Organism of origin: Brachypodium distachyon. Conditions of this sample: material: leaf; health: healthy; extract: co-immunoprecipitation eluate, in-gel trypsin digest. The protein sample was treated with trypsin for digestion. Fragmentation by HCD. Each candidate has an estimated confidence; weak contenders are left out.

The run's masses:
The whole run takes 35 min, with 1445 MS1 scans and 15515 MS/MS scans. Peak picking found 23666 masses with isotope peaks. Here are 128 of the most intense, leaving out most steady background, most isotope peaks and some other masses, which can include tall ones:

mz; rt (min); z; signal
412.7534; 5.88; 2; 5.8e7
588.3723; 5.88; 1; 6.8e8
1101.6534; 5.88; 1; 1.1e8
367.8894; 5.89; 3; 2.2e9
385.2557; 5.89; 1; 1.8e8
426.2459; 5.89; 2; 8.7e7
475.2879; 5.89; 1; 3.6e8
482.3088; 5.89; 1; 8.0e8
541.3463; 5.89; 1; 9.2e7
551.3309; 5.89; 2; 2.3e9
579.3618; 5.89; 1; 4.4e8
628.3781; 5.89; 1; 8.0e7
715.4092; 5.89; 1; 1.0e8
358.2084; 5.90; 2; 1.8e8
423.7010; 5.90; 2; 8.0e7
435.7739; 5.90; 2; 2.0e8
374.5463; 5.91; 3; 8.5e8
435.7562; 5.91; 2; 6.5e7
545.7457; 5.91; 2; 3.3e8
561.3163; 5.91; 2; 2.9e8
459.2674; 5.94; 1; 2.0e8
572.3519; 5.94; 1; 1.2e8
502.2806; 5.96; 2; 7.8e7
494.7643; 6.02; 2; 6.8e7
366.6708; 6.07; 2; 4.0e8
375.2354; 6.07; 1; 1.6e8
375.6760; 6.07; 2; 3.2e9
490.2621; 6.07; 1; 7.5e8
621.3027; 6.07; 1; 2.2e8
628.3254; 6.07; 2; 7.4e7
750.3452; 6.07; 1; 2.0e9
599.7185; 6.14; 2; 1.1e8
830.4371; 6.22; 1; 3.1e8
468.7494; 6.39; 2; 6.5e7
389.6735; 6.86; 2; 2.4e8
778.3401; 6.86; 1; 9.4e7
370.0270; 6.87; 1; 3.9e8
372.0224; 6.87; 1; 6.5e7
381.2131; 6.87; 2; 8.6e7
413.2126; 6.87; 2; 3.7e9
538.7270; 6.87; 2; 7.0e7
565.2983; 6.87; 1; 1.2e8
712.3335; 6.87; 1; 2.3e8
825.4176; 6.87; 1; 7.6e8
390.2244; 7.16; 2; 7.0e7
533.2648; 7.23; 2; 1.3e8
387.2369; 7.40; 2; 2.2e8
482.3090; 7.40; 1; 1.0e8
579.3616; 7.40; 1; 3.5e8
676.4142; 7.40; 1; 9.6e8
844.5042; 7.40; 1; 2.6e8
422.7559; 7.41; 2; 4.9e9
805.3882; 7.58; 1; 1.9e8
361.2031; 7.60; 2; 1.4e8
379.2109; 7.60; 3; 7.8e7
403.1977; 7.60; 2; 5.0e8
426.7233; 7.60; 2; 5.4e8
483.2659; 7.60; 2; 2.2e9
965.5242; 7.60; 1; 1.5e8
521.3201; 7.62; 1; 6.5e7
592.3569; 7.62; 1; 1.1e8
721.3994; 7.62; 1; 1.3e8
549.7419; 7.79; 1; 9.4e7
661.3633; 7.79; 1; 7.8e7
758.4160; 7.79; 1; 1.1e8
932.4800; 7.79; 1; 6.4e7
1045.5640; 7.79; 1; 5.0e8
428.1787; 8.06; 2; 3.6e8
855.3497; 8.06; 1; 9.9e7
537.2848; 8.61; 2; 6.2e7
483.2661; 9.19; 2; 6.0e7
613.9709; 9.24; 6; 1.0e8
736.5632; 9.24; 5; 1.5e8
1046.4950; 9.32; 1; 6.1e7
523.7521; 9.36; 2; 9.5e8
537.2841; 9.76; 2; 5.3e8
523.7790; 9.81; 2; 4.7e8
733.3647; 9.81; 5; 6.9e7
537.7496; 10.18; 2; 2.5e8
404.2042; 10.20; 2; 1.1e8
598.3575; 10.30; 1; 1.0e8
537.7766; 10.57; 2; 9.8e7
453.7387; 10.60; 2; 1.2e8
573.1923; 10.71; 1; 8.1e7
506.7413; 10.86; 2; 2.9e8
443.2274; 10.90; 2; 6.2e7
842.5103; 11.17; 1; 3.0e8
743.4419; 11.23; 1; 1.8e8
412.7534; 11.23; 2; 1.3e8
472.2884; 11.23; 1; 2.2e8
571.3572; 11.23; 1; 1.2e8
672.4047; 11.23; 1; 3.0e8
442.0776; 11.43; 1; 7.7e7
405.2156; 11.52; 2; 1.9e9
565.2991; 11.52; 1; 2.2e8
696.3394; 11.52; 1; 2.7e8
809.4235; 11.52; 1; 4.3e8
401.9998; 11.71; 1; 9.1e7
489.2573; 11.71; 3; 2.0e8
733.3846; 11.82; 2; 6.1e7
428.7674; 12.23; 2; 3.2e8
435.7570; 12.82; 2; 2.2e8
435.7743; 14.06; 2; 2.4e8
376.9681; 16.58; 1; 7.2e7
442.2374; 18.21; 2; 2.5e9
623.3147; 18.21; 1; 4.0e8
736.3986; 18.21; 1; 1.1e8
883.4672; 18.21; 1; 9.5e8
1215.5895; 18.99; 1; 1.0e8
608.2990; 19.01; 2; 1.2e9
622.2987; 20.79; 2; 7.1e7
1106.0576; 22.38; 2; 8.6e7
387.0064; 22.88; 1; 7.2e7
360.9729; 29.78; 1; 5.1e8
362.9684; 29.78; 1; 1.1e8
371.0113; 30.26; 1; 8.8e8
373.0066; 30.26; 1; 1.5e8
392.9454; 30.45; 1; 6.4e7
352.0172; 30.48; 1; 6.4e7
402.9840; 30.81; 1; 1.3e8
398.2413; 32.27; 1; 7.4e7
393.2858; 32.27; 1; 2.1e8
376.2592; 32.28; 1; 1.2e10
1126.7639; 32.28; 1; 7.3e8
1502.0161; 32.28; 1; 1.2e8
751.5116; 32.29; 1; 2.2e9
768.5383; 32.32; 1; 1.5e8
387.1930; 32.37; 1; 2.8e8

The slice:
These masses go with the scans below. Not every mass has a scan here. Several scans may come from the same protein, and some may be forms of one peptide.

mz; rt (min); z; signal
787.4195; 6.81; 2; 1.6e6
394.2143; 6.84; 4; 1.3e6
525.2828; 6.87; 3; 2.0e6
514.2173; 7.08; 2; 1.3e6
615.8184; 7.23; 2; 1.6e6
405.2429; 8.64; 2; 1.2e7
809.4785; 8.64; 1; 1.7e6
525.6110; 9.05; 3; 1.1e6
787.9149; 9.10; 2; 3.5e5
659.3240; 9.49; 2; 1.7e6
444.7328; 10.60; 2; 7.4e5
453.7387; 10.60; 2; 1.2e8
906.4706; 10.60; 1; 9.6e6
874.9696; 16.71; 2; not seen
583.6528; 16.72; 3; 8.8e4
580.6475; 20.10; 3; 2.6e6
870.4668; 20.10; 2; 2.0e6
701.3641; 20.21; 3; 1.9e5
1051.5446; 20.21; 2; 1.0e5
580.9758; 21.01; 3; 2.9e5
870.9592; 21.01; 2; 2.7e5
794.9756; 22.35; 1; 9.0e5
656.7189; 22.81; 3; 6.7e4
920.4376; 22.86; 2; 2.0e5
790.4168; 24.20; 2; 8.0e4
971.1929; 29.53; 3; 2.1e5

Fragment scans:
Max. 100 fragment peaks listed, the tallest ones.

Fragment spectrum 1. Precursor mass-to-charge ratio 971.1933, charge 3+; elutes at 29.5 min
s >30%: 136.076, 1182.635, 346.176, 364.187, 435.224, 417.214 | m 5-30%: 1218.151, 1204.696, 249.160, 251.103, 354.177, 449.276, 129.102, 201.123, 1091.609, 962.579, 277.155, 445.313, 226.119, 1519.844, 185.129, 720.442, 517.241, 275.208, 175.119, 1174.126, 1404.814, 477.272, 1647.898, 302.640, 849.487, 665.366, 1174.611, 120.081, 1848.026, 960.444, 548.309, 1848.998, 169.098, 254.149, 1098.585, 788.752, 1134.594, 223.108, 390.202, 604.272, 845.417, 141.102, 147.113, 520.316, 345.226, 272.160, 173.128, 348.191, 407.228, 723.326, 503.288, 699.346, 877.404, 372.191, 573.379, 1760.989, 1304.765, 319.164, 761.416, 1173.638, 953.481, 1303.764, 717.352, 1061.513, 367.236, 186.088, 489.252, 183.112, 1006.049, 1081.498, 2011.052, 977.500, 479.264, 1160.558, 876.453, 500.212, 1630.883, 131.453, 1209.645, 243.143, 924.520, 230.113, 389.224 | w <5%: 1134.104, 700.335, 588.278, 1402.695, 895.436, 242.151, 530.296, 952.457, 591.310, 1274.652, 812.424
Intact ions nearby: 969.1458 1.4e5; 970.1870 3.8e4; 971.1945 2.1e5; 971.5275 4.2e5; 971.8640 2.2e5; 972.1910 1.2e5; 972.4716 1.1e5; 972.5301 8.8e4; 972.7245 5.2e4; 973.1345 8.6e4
What it could be:
1) ISYIAPAGQYSLQDTVLELEFQGIKK, secure, 99%
From: V-type proton ATPase catalytic subunit A (LOC100842214, I1GVU2)
Peak labels: 136.08 = Y immonium, 1182.64 = y(21)²⁺, 346.18 = b(3)-H2O, 364.19 = b(3), 435.22 = internal SYIA, 1218.15 = y(22)²⁺, 1204.70 = y(10), 249.16 = internal YI-CO, 251.10 = internal SY, 354.18 = internal PAGQ, 449.28 = a(4), 129.10 = y(1)-H2O, 201.12 = b(2), 1091.61 = y(9), 962.58 = y(8), 277.16 = internal YI, 445.31 = y(4), 226.12 = internal PAG, 1519.84 = y(13), 185.13 = internal IA, 720.44 = y(6), 517.24 = internal PAGQY, 275.21 = y(2), 1174.13 = y(21)-NH3²⁺, 1404.81 = y(12), 477.27 = b(4), 1647.90 = y(14), 849.49 = y(7), 120.08 = F immonium, 1848.03 = y(16), 548.31 = b(5), 169.10 = internal AP, 1098.59 = y(19)²⁺, 223.11 = internal SY-CO, 390.20 = internal LEF, 604.27 = internal PAGQYS, 141.10 = internal AP-CO, 147.11 = y(1), 520.32 = a(5), 173.13 = a(2), 348.19 = internal YIA, 372.19 = internal LEF-H2O, 573.38 = y(5), 1760.99 = y(15), 1304.77 = y(11)+i, 1173.64 = y(21)-H2O²⁺, 1303.76 = y(11), 186.09 = internal GQ, 183.11 = b(2)-H2O, 1006.05 = y(17)²⁺, 2011.05 = y(17), 1630.88 = y(14)-NH3, 1209.65 = y(22)-NH3²⁺, 924.52 = y(16)²⁺, 1134.10 = y(20)²⁺, 242.15 = internal LQ, 530.30 = b(5)-H2O

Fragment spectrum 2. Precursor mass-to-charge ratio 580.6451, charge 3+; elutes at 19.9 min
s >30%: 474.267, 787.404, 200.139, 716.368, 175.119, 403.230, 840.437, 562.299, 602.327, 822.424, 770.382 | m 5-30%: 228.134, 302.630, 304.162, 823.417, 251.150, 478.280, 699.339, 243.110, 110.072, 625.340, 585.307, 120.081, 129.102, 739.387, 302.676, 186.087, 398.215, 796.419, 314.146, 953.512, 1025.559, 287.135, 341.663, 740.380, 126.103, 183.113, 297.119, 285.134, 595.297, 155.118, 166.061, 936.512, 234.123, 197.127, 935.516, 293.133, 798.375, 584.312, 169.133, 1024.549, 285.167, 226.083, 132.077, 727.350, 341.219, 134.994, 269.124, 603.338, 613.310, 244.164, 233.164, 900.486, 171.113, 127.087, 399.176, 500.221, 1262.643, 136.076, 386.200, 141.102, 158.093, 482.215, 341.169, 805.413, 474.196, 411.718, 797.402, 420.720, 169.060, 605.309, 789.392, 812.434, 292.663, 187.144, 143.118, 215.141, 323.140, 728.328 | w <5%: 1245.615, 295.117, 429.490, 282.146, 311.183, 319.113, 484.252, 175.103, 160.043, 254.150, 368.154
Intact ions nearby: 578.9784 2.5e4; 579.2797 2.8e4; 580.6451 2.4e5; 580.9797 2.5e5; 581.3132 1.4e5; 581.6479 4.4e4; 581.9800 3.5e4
What it could be:
1) NIIHFNTLANQAVER, secure, 99%
From: V-type proton ATPase catalytic subunit A (LOC100842214, I1GVU2)
Peak labels: 474.27 = y(4), 787.40 = y(7), 200.14 = a(2), 716.37 = y(6), 175.12 = y(1), 403.23 = y(3), 840.44 = b(7), 602.33 = y(5), 822.42 = b(7)-H2O, 770.38 = y(7)-NH3, 228.13 = b(2), 304.16 = y(2), 823.42 = b(7)-NH3, 251.15 = internal IH, 478.28 = b(4), 699.34 = y(6)-NH3, 243.11 = internal NQ, 110.07 = H immonium, 625.34 = b(5), 120.08 = F immonium, 739.39 = b(6), 186.09 = internal AN, 398.22 = internal IHF, 314.15 = internal ANQ, 953.51 = b(8), 1025.56 = b(9)+i, 287.14 = y(2)-NH3, 285.13 = internal HF, 936.51 = b(8)-H2O+i, 197.13 = internal TL-H2O, 935.52 = b(8)-H2O, 584.31 = y(5)-H2O, 1024.55 = b(9), 341.22 = b(3), 900.49 = y(8), 171.11 = internal AV, 399.18 = internal HFN, 500.22 = internal HFNT, 1262.64 = y(11), 386.20 = y(3)-NH3, 158.09 = y(1)-NH3, 411.72 = b(7)-H2O²⁺, 420.72 = b(7)²⁺, 292.66 = y(5)-H2O²⁺, 187.14 = internal TL-CO, 143.12 = internal AV-CO, 215.14 = internal TL, 1245.62 = y(11)-NH3

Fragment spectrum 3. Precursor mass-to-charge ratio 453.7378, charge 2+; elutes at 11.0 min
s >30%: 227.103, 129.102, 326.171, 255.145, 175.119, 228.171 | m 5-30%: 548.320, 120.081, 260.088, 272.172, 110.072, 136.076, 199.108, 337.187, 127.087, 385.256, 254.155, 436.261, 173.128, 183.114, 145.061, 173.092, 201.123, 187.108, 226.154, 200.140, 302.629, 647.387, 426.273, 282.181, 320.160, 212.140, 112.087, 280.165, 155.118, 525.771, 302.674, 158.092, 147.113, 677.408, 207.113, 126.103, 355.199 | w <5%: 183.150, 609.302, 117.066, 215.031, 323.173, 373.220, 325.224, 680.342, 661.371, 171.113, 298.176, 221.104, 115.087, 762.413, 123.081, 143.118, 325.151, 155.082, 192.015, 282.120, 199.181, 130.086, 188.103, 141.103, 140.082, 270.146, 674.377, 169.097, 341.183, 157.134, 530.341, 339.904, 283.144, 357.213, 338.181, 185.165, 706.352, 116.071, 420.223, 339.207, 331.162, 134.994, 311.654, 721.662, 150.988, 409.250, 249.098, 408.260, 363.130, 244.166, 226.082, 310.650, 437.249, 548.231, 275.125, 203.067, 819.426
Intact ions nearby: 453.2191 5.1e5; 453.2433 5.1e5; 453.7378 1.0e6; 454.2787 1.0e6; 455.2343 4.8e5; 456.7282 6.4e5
What it could be:
1) SGDVYIPR, secure, 99%
From: V-type proton ATPase catalytic subunit A (LOC100842214, I1GVU2)
Peak labels: 255.15 = y(2)-NH3, 175.12 = y(1), 548.32 = y(4), 260.09 = b(3), 272.17 = y(2), 136.08 = Y immonium, 385.26 = y(3), 145.06 = b(2), 647.39 = y(5), 112.09 = R-NH3 immonium, 158.09 = y(1)-NH3, 117.07 = a(2), 762.41 = y(6)

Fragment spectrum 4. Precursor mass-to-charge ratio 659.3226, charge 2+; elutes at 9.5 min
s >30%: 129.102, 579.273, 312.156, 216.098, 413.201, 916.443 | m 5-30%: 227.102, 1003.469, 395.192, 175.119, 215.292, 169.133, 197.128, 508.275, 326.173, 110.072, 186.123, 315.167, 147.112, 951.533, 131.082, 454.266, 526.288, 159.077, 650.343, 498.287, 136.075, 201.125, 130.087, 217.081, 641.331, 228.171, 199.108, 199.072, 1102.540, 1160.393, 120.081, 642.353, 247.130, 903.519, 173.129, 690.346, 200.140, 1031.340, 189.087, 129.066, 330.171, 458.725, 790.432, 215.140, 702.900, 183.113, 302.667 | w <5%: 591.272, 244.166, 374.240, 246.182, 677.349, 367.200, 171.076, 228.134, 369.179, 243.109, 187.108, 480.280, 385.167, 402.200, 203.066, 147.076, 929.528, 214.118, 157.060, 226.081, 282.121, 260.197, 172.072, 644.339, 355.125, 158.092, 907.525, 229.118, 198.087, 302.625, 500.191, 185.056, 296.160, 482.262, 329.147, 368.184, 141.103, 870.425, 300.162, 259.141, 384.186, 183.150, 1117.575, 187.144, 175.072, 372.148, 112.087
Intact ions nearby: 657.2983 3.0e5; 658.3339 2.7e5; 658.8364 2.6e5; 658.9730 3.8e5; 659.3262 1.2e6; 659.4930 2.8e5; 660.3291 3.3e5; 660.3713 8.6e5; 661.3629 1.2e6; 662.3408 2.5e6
What it could be:
1) TNVSPEVAES[Formyl]TR, favoured, 80%
2) TNVSPEVAEST[Formyl]R, outside chance, 10%
From: Triosephosphate isomerase, cytosolic (LOC100842850, I1HC04)
Peak labels for the leading candidate: 216.10 = b(2), 916.44 = y(8), 1003.47 = y(9), 175.12 = y(1), 315.17 = b(3), 199.07 = b(2)-NH3, 1102.54 = y(10), 690.35 = y(6), 458.73 = y(8)²⁺, 591.27 = y(5), 385.17 = b(4)-NH3, 402.20 = b(4), 158.09 = y(1)-NH3, 198.09 = b(2)-H2O, 259.14 = y(2)-NH3, 384.19 = b(4)-H2O, 112.09 = R-NH3 immonium

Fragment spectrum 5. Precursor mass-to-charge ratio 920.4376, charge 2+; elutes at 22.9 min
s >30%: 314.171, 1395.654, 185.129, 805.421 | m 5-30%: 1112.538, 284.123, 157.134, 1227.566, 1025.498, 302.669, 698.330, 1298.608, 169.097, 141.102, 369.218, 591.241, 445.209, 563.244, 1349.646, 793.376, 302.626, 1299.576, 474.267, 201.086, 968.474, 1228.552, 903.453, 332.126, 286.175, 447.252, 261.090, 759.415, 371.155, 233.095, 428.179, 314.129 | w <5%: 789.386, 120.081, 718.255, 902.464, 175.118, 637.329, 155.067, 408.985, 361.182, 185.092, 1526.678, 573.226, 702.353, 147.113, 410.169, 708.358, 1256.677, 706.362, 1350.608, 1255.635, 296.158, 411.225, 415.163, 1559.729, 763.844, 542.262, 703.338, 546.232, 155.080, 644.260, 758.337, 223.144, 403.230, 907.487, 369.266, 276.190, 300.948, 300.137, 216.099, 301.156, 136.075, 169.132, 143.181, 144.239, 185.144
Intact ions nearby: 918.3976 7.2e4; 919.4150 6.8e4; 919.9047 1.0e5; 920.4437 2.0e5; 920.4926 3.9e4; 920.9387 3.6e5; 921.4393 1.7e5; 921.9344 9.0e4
What it could be:
1) LAEMPADSGYPAYLAS[Formyl]R, probable, 90%
From: V-type proton ATPase catalytic subunit A (LOC100842214, I1GVU2)
Peak labels: 314.17 = b(3), 1395.65 = y(13), 185.13 = b(2), 805.42 = y(7), 1112.54 = y(10), 284.12 = internal PAD, 157.13 = a(2), 1227.57 = y(11), 1025.50 = y(9), 698.33 = y(13)²⁺, 1298.61 = y(12), 169.10 = internal PA, 141.10 = internal PA-CO, 591.24 = internal PADSGY, 445.21 = b(4), 474.27 = y(4), 201.09 = internal AE, 968.47 = y(8), 332.13 = internal AEM, 286.18 = a(3), 261.09 = internal EM, 371.16 = internal PADS, 233.10 = internal EM-CO, 428.18 = internal PADSG, 175.12 = y(1), 637.33 = y(5), 361.18 = y(3), 1526.68 = y(14), 708.36 = y(6), 296.16 = b(3)-H2O, 415.16 = internal MPAD, 763.84 = y(14)²⁺, 542.26 = b(5), 300.14 = internal MPA, 136.08 = Y immonium

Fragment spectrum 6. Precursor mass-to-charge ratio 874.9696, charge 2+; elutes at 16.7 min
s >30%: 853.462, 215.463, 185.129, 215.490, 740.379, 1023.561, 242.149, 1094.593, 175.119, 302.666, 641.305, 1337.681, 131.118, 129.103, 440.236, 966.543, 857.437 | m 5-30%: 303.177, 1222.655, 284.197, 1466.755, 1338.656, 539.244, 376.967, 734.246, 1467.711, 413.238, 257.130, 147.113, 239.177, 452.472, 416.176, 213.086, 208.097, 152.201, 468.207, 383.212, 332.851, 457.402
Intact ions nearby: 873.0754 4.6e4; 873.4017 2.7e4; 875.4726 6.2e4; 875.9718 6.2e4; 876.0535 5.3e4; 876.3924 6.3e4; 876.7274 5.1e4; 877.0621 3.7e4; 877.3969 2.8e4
What it could be:
1) LAVENGAAGIIVSNHGAR, probable, 90%
From: a variant or close relative of (S)-2-hydroxy-acid oxidase (LOC100842068, I1GMI4)
Peak labels: 853.46 = y(8), 185.13 = b(2), 740.38 = y(7), 1023.56 = y(10), 242.15 = internal AGI, 1094.59 = y(11), 175.12 = y(1), 641.31 = y(6), 440.24 = y(4), 966.54 = y(9), 303.18 = y(3), 1222.66 = y(13), 284.20 = b(3), 413.24 = b(4)

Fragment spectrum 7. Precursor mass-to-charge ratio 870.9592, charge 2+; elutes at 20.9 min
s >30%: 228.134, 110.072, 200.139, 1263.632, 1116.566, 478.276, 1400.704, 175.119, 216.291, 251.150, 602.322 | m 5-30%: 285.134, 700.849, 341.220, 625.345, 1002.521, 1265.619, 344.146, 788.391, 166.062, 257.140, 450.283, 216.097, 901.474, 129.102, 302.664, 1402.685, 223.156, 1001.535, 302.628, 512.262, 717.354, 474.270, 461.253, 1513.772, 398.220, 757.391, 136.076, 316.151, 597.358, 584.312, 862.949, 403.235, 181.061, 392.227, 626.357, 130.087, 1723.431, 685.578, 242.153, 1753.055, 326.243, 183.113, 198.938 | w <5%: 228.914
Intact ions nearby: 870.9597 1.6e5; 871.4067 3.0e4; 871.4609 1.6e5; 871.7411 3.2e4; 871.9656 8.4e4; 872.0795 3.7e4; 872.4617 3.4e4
Compared with scan 2, the neutral mass is about 0.99 Da heavier. The peaks in common include scan 2's b(2), b(3), b(4), b(5), y(1), y(4) and y(5). Shifted by that mass: that scan's y(6) to 717.35, y(7) to 788.39, y(8) to 901.47, y(11) to 1263.63.
What it could be:
1) NIIHFNTLAN[Deamidated]QAVER, secure, 98%
From: V-type proton ATPase catalytic subunit A (LOC100842214, I1GVU2)
Peak labels: 228.13 = b(2), 110.07 = H immonium, 200.14 = a(2), 1263.63 = y(11), 1116.57 = y(10), 478.28 = b(4), 1400.70 = y(12), 175.12 = y(1), 251.15 = internal IH, 602.32 = y(5), 285.13 = internal HF, 700.85 = y(12)²⁺, 341.22 = b(3), 625.35 = b(5), 1002.52 = y(9), 788.39 = y(7), 257.14 = internal HF-CO, 450.28 = a(4), 216.10 = internal NT, 901.47 = y(8), 223.16 = internal IH-CO, 512.26 = internal IHFN, 717.35 = y(6), 474.27 = y(4), 461.25 = b(4)-NH3, 1513.77 = y(13), 398.22 = internal IHF, 757.39 = y(13)²⁺, 584.31 = y(5)-H2O

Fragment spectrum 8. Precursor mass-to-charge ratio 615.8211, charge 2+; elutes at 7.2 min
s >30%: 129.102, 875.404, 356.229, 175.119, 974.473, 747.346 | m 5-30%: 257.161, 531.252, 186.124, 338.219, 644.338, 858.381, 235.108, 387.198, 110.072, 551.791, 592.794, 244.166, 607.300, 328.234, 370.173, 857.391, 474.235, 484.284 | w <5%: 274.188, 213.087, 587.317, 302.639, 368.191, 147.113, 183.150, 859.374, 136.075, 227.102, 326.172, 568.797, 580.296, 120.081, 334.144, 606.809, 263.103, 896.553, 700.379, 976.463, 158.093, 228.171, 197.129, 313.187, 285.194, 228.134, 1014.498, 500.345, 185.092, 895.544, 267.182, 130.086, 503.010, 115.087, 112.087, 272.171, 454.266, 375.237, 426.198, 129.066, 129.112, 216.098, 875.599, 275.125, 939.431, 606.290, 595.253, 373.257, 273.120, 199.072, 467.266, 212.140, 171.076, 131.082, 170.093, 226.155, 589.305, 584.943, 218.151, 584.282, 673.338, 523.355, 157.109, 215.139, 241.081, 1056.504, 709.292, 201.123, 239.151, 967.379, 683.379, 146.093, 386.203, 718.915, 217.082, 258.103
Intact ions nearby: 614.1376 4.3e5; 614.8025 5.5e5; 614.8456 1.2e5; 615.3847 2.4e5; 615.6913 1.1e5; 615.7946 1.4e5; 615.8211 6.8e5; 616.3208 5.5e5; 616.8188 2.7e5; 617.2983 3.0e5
What it could be:
1) AGKVQCLGSPDR, secure, 99%
From: V-type proton ATPase catalytic subunit A (LOC100842214, I1GVU2)
Peak labels: 875.40 = y(8), 356.23 = b(4), 175.12 = y(1), 974.47 = y(9), 747.35 = y(7), 257.16 = b(3), 531.25 = y(5), 186.12 = internal GK, 338.22 = b(4)-H2O, 644.34 = y(6), 858.38 = y(8)-NH3, 387.20 = y(3), 551.79 = y(10)²⁺, 607.30 = prec-NH3²⁺, 328.23 = a(4), 370.17 = y(3)-NH3, 857.39 = y(8)-H2O, 474.24 = y(4), 484.28 = b(5), 213.09 = internal PD, 580.30 = y(11)²⁺, 606.81 = prec-H2O²⁺, 700.38 = b(7), 158.09 = y(1)-NH3, 228.17 = internal KV, 285.19 = internal GKV, 228.13 = internal VQ, 185.09 = internal SP, 112.09 = R-NH3 immonium, 129.07 = b(2), 129.11 = R immonium, 273.12 = y(2)-NH3, 467.27 = b(5)-NH3, 157.11 = y(1)-H2O, 239.15 = b(3)-H2O

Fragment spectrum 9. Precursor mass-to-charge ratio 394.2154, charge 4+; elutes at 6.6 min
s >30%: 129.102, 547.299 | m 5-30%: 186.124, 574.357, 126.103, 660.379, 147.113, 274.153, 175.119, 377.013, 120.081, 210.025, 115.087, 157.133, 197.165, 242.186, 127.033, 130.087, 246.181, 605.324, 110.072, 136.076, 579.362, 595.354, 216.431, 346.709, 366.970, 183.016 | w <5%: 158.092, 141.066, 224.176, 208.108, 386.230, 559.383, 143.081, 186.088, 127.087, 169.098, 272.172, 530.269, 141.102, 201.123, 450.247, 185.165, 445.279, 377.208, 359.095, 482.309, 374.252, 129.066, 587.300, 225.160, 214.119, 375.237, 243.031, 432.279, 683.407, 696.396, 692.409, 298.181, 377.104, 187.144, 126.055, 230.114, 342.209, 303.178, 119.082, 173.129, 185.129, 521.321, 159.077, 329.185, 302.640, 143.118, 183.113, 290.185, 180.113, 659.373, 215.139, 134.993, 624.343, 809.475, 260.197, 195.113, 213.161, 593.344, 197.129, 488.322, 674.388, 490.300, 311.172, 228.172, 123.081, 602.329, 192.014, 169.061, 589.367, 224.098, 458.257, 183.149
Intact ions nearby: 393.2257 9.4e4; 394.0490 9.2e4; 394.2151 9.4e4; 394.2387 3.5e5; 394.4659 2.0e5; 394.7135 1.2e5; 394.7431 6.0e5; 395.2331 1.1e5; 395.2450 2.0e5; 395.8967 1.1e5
What it could be:
1) AANADGHKITYSVVK, probable, 90%
From: V-type proton ATPase catalytic subunit A (LOC100842214, I1GVU2)
Peak labels: 129.10 = y(1)-H2O, 147.11 = y(1), 115.09 = a(2), 130.09 = y(1)-NH3, 246.18 = y(2), 110.07 = H immonium, 136.08 = Y immonium, 595.35 = y(5), 143.08 = b(2), 432.28 = y(4), 696.40 = y(6), 298.18 = y(5)²⁺, 173.13 = y(3)²⁺, 659.37 = y(12)²⁺, 809.48 = y(7), 228.17 = y(2)-H2O

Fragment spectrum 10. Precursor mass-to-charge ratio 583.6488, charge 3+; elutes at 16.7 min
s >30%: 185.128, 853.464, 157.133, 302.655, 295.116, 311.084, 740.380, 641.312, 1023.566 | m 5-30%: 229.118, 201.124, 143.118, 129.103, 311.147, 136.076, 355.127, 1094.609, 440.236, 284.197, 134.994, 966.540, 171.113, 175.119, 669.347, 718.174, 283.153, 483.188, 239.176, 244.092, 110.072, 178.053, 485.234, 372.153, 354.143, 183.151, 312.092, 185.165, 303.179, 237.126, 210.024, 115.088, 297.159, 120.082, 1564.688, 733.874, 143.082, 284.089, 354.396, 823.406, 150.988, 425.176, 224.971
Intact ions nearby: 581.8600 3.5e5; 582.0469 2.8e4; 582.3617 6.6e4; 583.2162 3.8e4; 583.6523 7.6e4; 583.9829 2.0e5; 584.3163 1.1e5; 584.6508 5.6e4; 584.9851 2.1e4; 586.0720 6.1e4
Same neutral mass as scan 6, at another charge and at about the same time. Shared peaks include that scan's y(3), y(4), y(6), y(7), y(8), y(9), y(10) and y(11).
What it could be:
1) LAVENGAAGIIVSNHGAR, probable, 90%
From: a variant or close relative of (S)-2-hydroxy-acid oxidase (LOC100842068, I1GMI4)
Peak labels: 185.13 = b(2), 853.46 = y(8), 157.13 = a(2), 740.38 = y(7), 641.31 = y(6), 1023.57 = y(10), 229.12 = internal VE, 201.12 = internal VE-CO, 143.12 = internal AV-CO, 1094.61 = y(11), 440.24 = y(4), 284.20 = b(3), 966.54 = y(9), 171.11 = internal AV, 175.12 = y(1), 244.09 = internal EN, 110.07 = H immonium, 372.15 = internal ENGA, 303.18 = y(3), 115.09 = internal AA-CO, 143.08 = internal AA

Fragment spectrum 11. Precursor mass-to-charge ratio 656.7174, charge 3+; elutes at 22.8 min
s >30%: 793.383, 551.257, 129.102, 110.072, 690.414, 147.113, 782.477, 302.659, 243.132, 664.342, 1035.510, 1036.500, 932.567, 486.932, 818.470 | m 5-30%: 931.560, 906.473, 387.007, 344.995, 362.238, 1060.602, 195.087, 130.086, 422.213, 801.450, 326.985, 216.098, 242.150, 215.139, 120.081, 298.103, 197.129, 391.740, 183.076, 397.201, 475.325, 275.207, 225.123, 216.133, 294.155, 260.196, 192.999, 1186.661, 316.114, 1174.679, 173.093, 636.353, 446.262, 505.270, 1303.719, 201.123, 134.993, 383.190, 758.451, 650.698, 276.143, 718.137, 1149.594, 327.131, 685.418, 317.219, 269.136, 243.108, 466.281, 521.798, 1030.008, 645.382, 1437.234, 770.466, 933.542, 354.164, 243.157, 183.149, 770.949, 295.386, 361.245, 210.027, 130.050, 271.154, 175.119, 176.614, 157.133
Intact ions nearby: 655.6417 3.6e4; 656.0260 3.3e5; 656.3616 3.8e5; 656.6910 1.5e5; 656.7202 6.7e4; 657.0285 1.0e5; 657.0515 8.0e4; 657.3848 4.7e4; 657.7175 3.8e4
What it could be:
1) EADIKNRFVLPPNLTLK, probable, 90%
From: (S)-2-hydroxy-acid oxidase (LOC100842068, I1GMI4)
Peak labels: 129.10 = y(1)-H2O, 147.11 = y(1), 782.48 = y(7), 130.09 = y(1)-NH3, 120.08 = F immonium, 298.10 = b(3)-H2O, 391.74 = y(7)²⁺, 183.08 = b(2)-H2O, 260.20 = y(2), 1186.66 = b(10), 316.11 = b(3), 173.09 = a(2), 685.42 = y(6), 770.47 = y(13)²⁺, 361.25 = y(3)

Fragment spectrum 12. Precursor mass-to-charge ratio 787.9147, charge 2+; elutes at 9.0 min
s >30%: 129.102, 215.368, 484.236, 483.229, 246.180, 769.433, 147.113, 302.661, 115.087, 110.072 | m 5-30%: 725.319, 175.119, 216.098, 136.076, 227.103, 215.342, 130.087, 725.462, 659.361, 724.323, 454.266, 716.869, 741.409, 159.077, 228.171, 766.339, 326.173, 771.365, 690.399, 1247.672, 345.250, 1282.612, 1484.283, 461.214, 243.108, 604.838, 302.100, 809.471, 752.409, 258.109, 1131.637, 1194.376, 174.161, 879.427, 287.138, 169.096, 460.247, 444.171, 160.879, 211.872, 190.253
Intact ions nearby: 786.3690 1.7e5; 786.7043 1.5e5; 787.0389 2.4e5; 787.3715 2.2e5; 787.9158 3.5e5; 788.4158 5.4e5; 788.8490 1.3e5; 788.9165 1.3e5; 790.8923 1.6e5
Against scan 9, this peptide measures about 0.98 Da heavier. Shared peaks include scan 9's y(1), y(2), y(7) and y(12)²⁺.
What it could be:
1) AAN[Deamidated]ADGHKITYSVVK, secure, 99%
From: V-type proton ATPase catalytic subunit A (LOC100842214, I1GVU2)
Peak labels: 129.10 = y(1)-H2O, 246.18 = y(2), 147.11 = y(1), 115.09 = a(2), 110.07 = H immonium, 136.08 = Y immonium, 130.09 = y(1)-NH3, 659.36 = y(12)²⁺, 716.87 = y(13)²⁺, 228.17 = y(2)-H2O, 766.34 = b(8), 345.25 = y(3), 809.47 = y(7), 258.11 = b(3), 1131.64 = y(10), 879.43 = b(9), 444.17 = b(5)

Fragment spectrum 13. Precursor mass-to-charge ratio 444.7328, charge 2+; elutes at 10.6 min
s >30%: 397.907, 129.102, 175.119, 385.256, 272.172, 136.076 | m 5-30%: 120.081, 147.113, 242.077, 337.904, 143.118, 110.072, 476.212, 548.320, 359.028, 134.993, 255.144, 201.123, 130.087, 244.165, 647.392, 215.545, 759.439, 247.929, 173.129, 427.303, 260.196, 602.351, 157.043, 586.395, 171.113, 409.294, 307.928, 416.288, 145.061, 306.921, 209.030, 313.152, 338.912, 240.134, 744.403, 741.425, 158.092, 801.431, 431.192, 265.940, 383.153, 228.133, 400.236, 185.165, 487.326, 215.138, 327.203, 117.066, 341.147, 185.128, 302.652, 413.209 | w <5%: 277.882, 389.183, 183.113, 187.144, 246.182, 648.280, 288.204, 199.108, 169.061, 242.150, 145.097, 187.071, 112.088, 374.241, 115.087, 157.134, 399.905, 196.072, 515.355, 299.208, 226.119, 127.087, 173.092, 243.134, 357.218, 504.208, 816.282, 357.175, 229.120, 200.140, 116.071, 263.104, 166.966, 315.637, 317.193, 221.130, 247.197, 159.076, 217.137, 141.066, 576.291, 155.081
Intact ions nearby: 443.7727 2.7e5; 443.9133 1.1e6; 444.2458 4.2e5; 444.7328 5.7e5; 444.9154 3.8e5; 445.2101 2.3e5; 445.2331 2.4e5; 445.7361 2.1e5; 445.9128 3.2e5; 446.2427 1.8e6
Relative to scan 3, this peptide measures about 18.01 Da lighter. The peaks in common include that scan's b(2), y(1), y(2), y(3), y(4) and y(5). Moved by the same mass: scan 3's b(3) to 242.08, y(6) to 744.40.
What it could be:
1) SGD[Dehydrated]VYIPR, probable, 90%
From: V-type proton ATPase catalytic subunit A (LOC100842214, I1GVU2)
Peak labels: 175.12 = y(1), 385.26 = y(3), 272.17 = y(2), 136.08 = Y immonium, 242.08 = b(3), 476.21 = a(5), 548.32 = y(4), 255.14 = y(2)-NH3, 647.39 = y(5), 145.06 = b(2), 313.15 = a(4), 744.40 = y(6), 158.09 = y(1)-NH3, 801.43 = y(7), 117.07 = a(2), 341.15 = b(4), 112.09 = R-NH3 immonium, 504.21 = b(5)

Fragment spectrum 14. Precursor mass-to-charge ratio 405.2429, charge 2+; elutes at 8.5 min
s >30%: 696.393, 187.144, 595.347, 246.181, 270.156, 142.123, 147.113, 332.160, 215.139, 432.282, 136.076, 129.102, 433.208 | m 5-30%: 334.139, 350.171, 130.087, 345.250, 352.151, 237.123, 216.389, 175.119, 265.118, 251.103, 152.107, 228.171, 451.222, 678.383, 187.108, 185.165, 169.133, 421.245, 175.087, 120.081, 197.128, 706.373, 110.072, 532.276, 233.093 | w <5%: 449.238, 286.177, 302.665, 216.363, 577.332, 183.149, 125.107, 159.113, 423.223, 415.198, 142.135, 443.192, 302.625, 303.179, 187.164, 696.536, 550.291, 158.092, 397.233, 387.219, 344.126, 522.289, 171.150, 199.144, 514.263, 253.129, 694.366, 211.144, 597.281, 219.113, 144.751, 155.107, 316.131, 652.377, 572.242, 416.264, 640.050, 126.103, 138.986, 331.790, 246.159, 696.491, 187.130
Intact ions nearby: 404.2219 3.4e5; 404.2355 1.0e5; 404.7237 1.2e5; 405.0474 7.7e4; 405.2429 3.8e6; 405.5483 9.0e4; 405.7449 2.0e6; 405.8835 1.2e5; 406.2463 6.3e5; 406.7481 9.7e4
Relative to scan 9, the neutral mass is about 764.36 Da lighter. Shared peaks include scan 9's y(1), y(2), y(4), y(5) and y(6).
What it could be:
1) ITYSVVK, probable, 95%
From: V-type proton ATPase catalytic subunit A (LOC100842214, I1GVU2)
Peak labels: 696.39 = y(6), 187.14 = a(2), 595.35 = y(5), 246.18 = y(2), 147.11 = y(1), 332.16 = internal YSV-H2O, 215.14 = b(2), 432.28 = y(4), 136.08 = Y immonium, 129.10 = y(1)-H2O, 334.14 = internal TYS-H2O, 350.17 = internal YSV, 130.09 = y(1)-NH3, 345.25 = y(3), 352.15 = internal TYS, 237.12 = internal TY-CO, 265.12 = internal TY, 251.10 = internal YS, 228.17 = y(2)-H2O, 451.22 = internal TYSV, 678.38 = y(6)-H2O, 187.11 = internal SV, 197.13 = b(2)-H2O, 233.09 = internal YS-H2O, 449.24 = internal YSVV, 286.18 = internal SVV, 577.33 = y(5)-H2O, 159.11 = internal SV-CO, 171.15 = internal VV-CO, 199.14 = internal VV

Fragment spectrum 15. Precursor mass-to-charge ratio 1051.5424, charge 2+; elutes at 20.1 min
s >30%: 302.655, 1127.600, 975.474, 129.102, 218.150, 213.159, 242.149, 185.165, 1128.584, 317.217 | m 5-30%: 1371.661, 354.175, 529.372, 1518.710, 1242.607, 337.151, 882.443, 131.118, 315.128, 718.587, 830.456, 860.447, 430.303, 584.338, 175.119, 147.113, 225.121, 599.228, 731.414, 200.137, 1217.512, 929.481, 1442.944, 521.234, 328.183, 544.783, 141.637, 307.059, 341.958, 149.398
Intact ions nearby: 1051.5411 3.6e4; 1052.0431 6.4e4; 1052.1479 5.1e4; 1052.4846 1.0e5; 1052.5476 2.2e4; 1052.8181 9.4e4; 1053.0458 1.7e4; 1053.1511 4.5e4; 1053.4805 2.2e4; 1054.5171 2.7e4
What it could be:
1) LVS[Formyl]QKFEDPAEGEDVLVAK, probable, 90%
From: V-type proton ATPase catalytic subunit A (LOC100842214, I1GVU2)
Peak labels: 1127.60 = y(11), 975.47 = b(8), 129.10 = y(1)-H2O, 218.15 = y(2), 213.16 = b(2), 185.17 = a(2), 317.22 = y(3), 1371.66 = y(13), 529.37 = y(5), 1518.71 = y(14), 1242.61 = y(12), 830.46 = y(8), 860.45 = b(7), 430.30 = y(4), 584.34 = b(5), 147.11 = y(1), 599.23 = internal PAEGED, 731.41 = b(6), 200.14 = y(2)-H2O, 328.18 = b(3)

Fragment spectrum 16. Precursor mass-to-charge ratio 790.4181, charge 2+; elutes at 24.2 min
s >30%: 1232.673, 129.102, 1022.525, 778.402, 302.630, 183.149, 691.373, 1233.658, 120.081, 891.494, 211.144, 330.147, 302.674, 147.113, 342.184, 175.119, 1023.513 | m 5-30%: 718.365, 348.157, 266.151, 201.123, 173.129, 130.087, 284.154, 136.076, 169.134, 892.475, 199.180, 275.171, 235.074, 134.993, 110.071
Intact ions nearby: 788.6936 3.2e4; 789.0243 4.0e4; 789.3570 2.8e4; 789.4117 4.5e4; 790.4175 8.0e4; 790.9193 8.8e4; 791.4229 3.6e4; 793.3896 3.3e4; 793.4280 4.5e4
What it could be:
1) ISM[Oxidation]PIMISPTAFQK, secure, 99%
From: (S)-2-hydroxy-acid oxidase (LOC100842068, I1GMI4)
Peak labels: 1232.67 = y(11), 129.10 = y(1)-H2O, 1022.53 = y(9), 778.40 = y(7), 183.15 = internal PI-CO, 691.37 = y(6), 120.08 = F immonium, 891.49 = y(8), 211.14 = internal PI, 330.15 = b(3)-H2O, 147.11 = y(1), 342.18 = internal PIM, 348.16 = b(3), 201.12 = b(2), 173.13 = a(2), 130.09 = y(1)-NH3, 275.17 = y(2), 235.07 = internal SM[Oxidation]

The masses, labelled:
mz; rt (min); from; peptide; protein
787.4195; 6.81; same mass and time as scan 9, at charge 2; AANADGHKITYSVVK; V-type proton ATPase catalytic subunit A (I1GVU2)
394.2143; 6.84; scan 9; AANADGHKITYSVVK; V-type proton ATPase catalytic subunit A (I1GVU2)
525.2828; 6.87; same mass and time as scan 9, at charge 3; AANADGHKITYSVVK; V-type proton ATPase catalytic subunit A (I1GVU2)
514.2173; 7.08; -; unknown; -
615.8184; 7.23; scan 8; AGKVQCLGSPDR; V-type proton ATPase catalytic subunit A (I1GVU2)
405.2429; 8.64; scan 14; ITYSVVK; V-type proton ATPase catalytic subunit A (I1GVU2)
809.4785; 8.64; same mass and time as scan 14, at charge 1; ITYSVVK; V-type proton ATPase catalytic subunit A (I1GVU2)
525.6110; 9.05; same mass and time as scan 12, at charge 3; AAN[Deamidated]ADGHKITYSVVK; V-type proton ATPase catalytic subunit A (I1GVU2)
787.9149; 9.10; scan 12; AAN[Deamidated]ADGHKITYSVVK; V-type proton ATPase catalytic subunit A (I1GVU2)
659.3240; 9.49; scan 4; TNVSPEVAES[Formyl]TR (site uncertain); Triosephosphate isomerase, cytosolic (I1HC04)
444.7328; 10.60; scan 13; SGD[Dehydrated]VYIPR; V-type proton ATPase catalytic subunit A (I1GVU2)
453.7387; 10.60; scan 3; SGDVYIPR; V-type proton ATPase catalytic subunit A (I1GVU2)
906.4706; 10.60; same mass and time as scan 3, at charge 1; SGDVYIPR; V-type proton ATPase catalytic subunit A (I1GVU2)
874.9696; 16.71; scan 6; LAVENGAAGIIVSNHGAR; a variant or close relative of (S)-2-hydroxy-acid oxidase (I1GMI4)
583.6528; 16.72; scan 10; LAVENGAAGIIVSNHGAR; a variant or close relative of (S)-2-hydroxy-acid oxidase (I1GMI4)
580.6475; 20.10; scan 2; NIIHFNTLANQAVER; V-type proton ATPase catalytic subunit A (I1GVU2)
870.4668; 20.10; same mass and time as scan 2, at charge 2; NIIHFNTLANQAVER; V-type proton ATPase catalytic subunit A (I1GVU2)
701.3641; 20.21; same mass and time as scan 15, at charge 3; LVS[Formyl]QKFEDPAEGEDVLVAK; V-type proton ATPase catalytic subunit A (I1GVU2)
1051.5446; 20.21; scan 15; LVS[Formyl]QKFEDPAEGEDVLVAK; V-type proton ATPase catalytic subunit A (I1GVU2)
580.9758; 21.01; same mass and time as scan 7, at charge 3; NIIHFNTLAN[Deamidated]QAVER; V-type proton ATPase catalytic subunit A (I1GVU2)
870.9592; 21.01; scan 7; NIIHFNTLAN[Deamidated]QAVER; V-type proton ATPase catalytic subunit A (I1GVU2)
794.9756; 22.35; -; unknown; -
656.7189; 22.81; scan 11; EADIKNRFVLPPNLTLK; (S)-2-hydroxy-acid oxidase (I1GMI4)
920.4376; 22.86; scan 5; LAEMPADSGYPAYLAS[Formyl]R; V-type proton ATPase catalytic subunit A (I1GVU2)
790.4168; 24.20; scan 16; ISM[Oxidation]PIMISPTAFQK; (S)-2-hydroxy-acid oxidase (I1GMI4)
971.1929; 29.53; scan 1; ISYIAPAGQYSLQDTVLELEFQGIKK; V-type proton ATPase catalytic subunit A (I1GVU2)

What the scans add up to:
- Scans 1, 2, 3, 5, 7, 8, 9, 12, 13, 14 and 15: 8 peptides of V-type proton ATPase catalytic subunit A (LOC100842214, I1GVU2). These scans cover residues 114-121, 176-201, 366-382, 390-401, 544-573 and 583-601 of its 621 residues.
- Scans 6, 10, 11 and 16: 3 peptides of (S)-2-hydroxy-acid oxidase (LOC100842068, I1GMI4) or of its close relatives.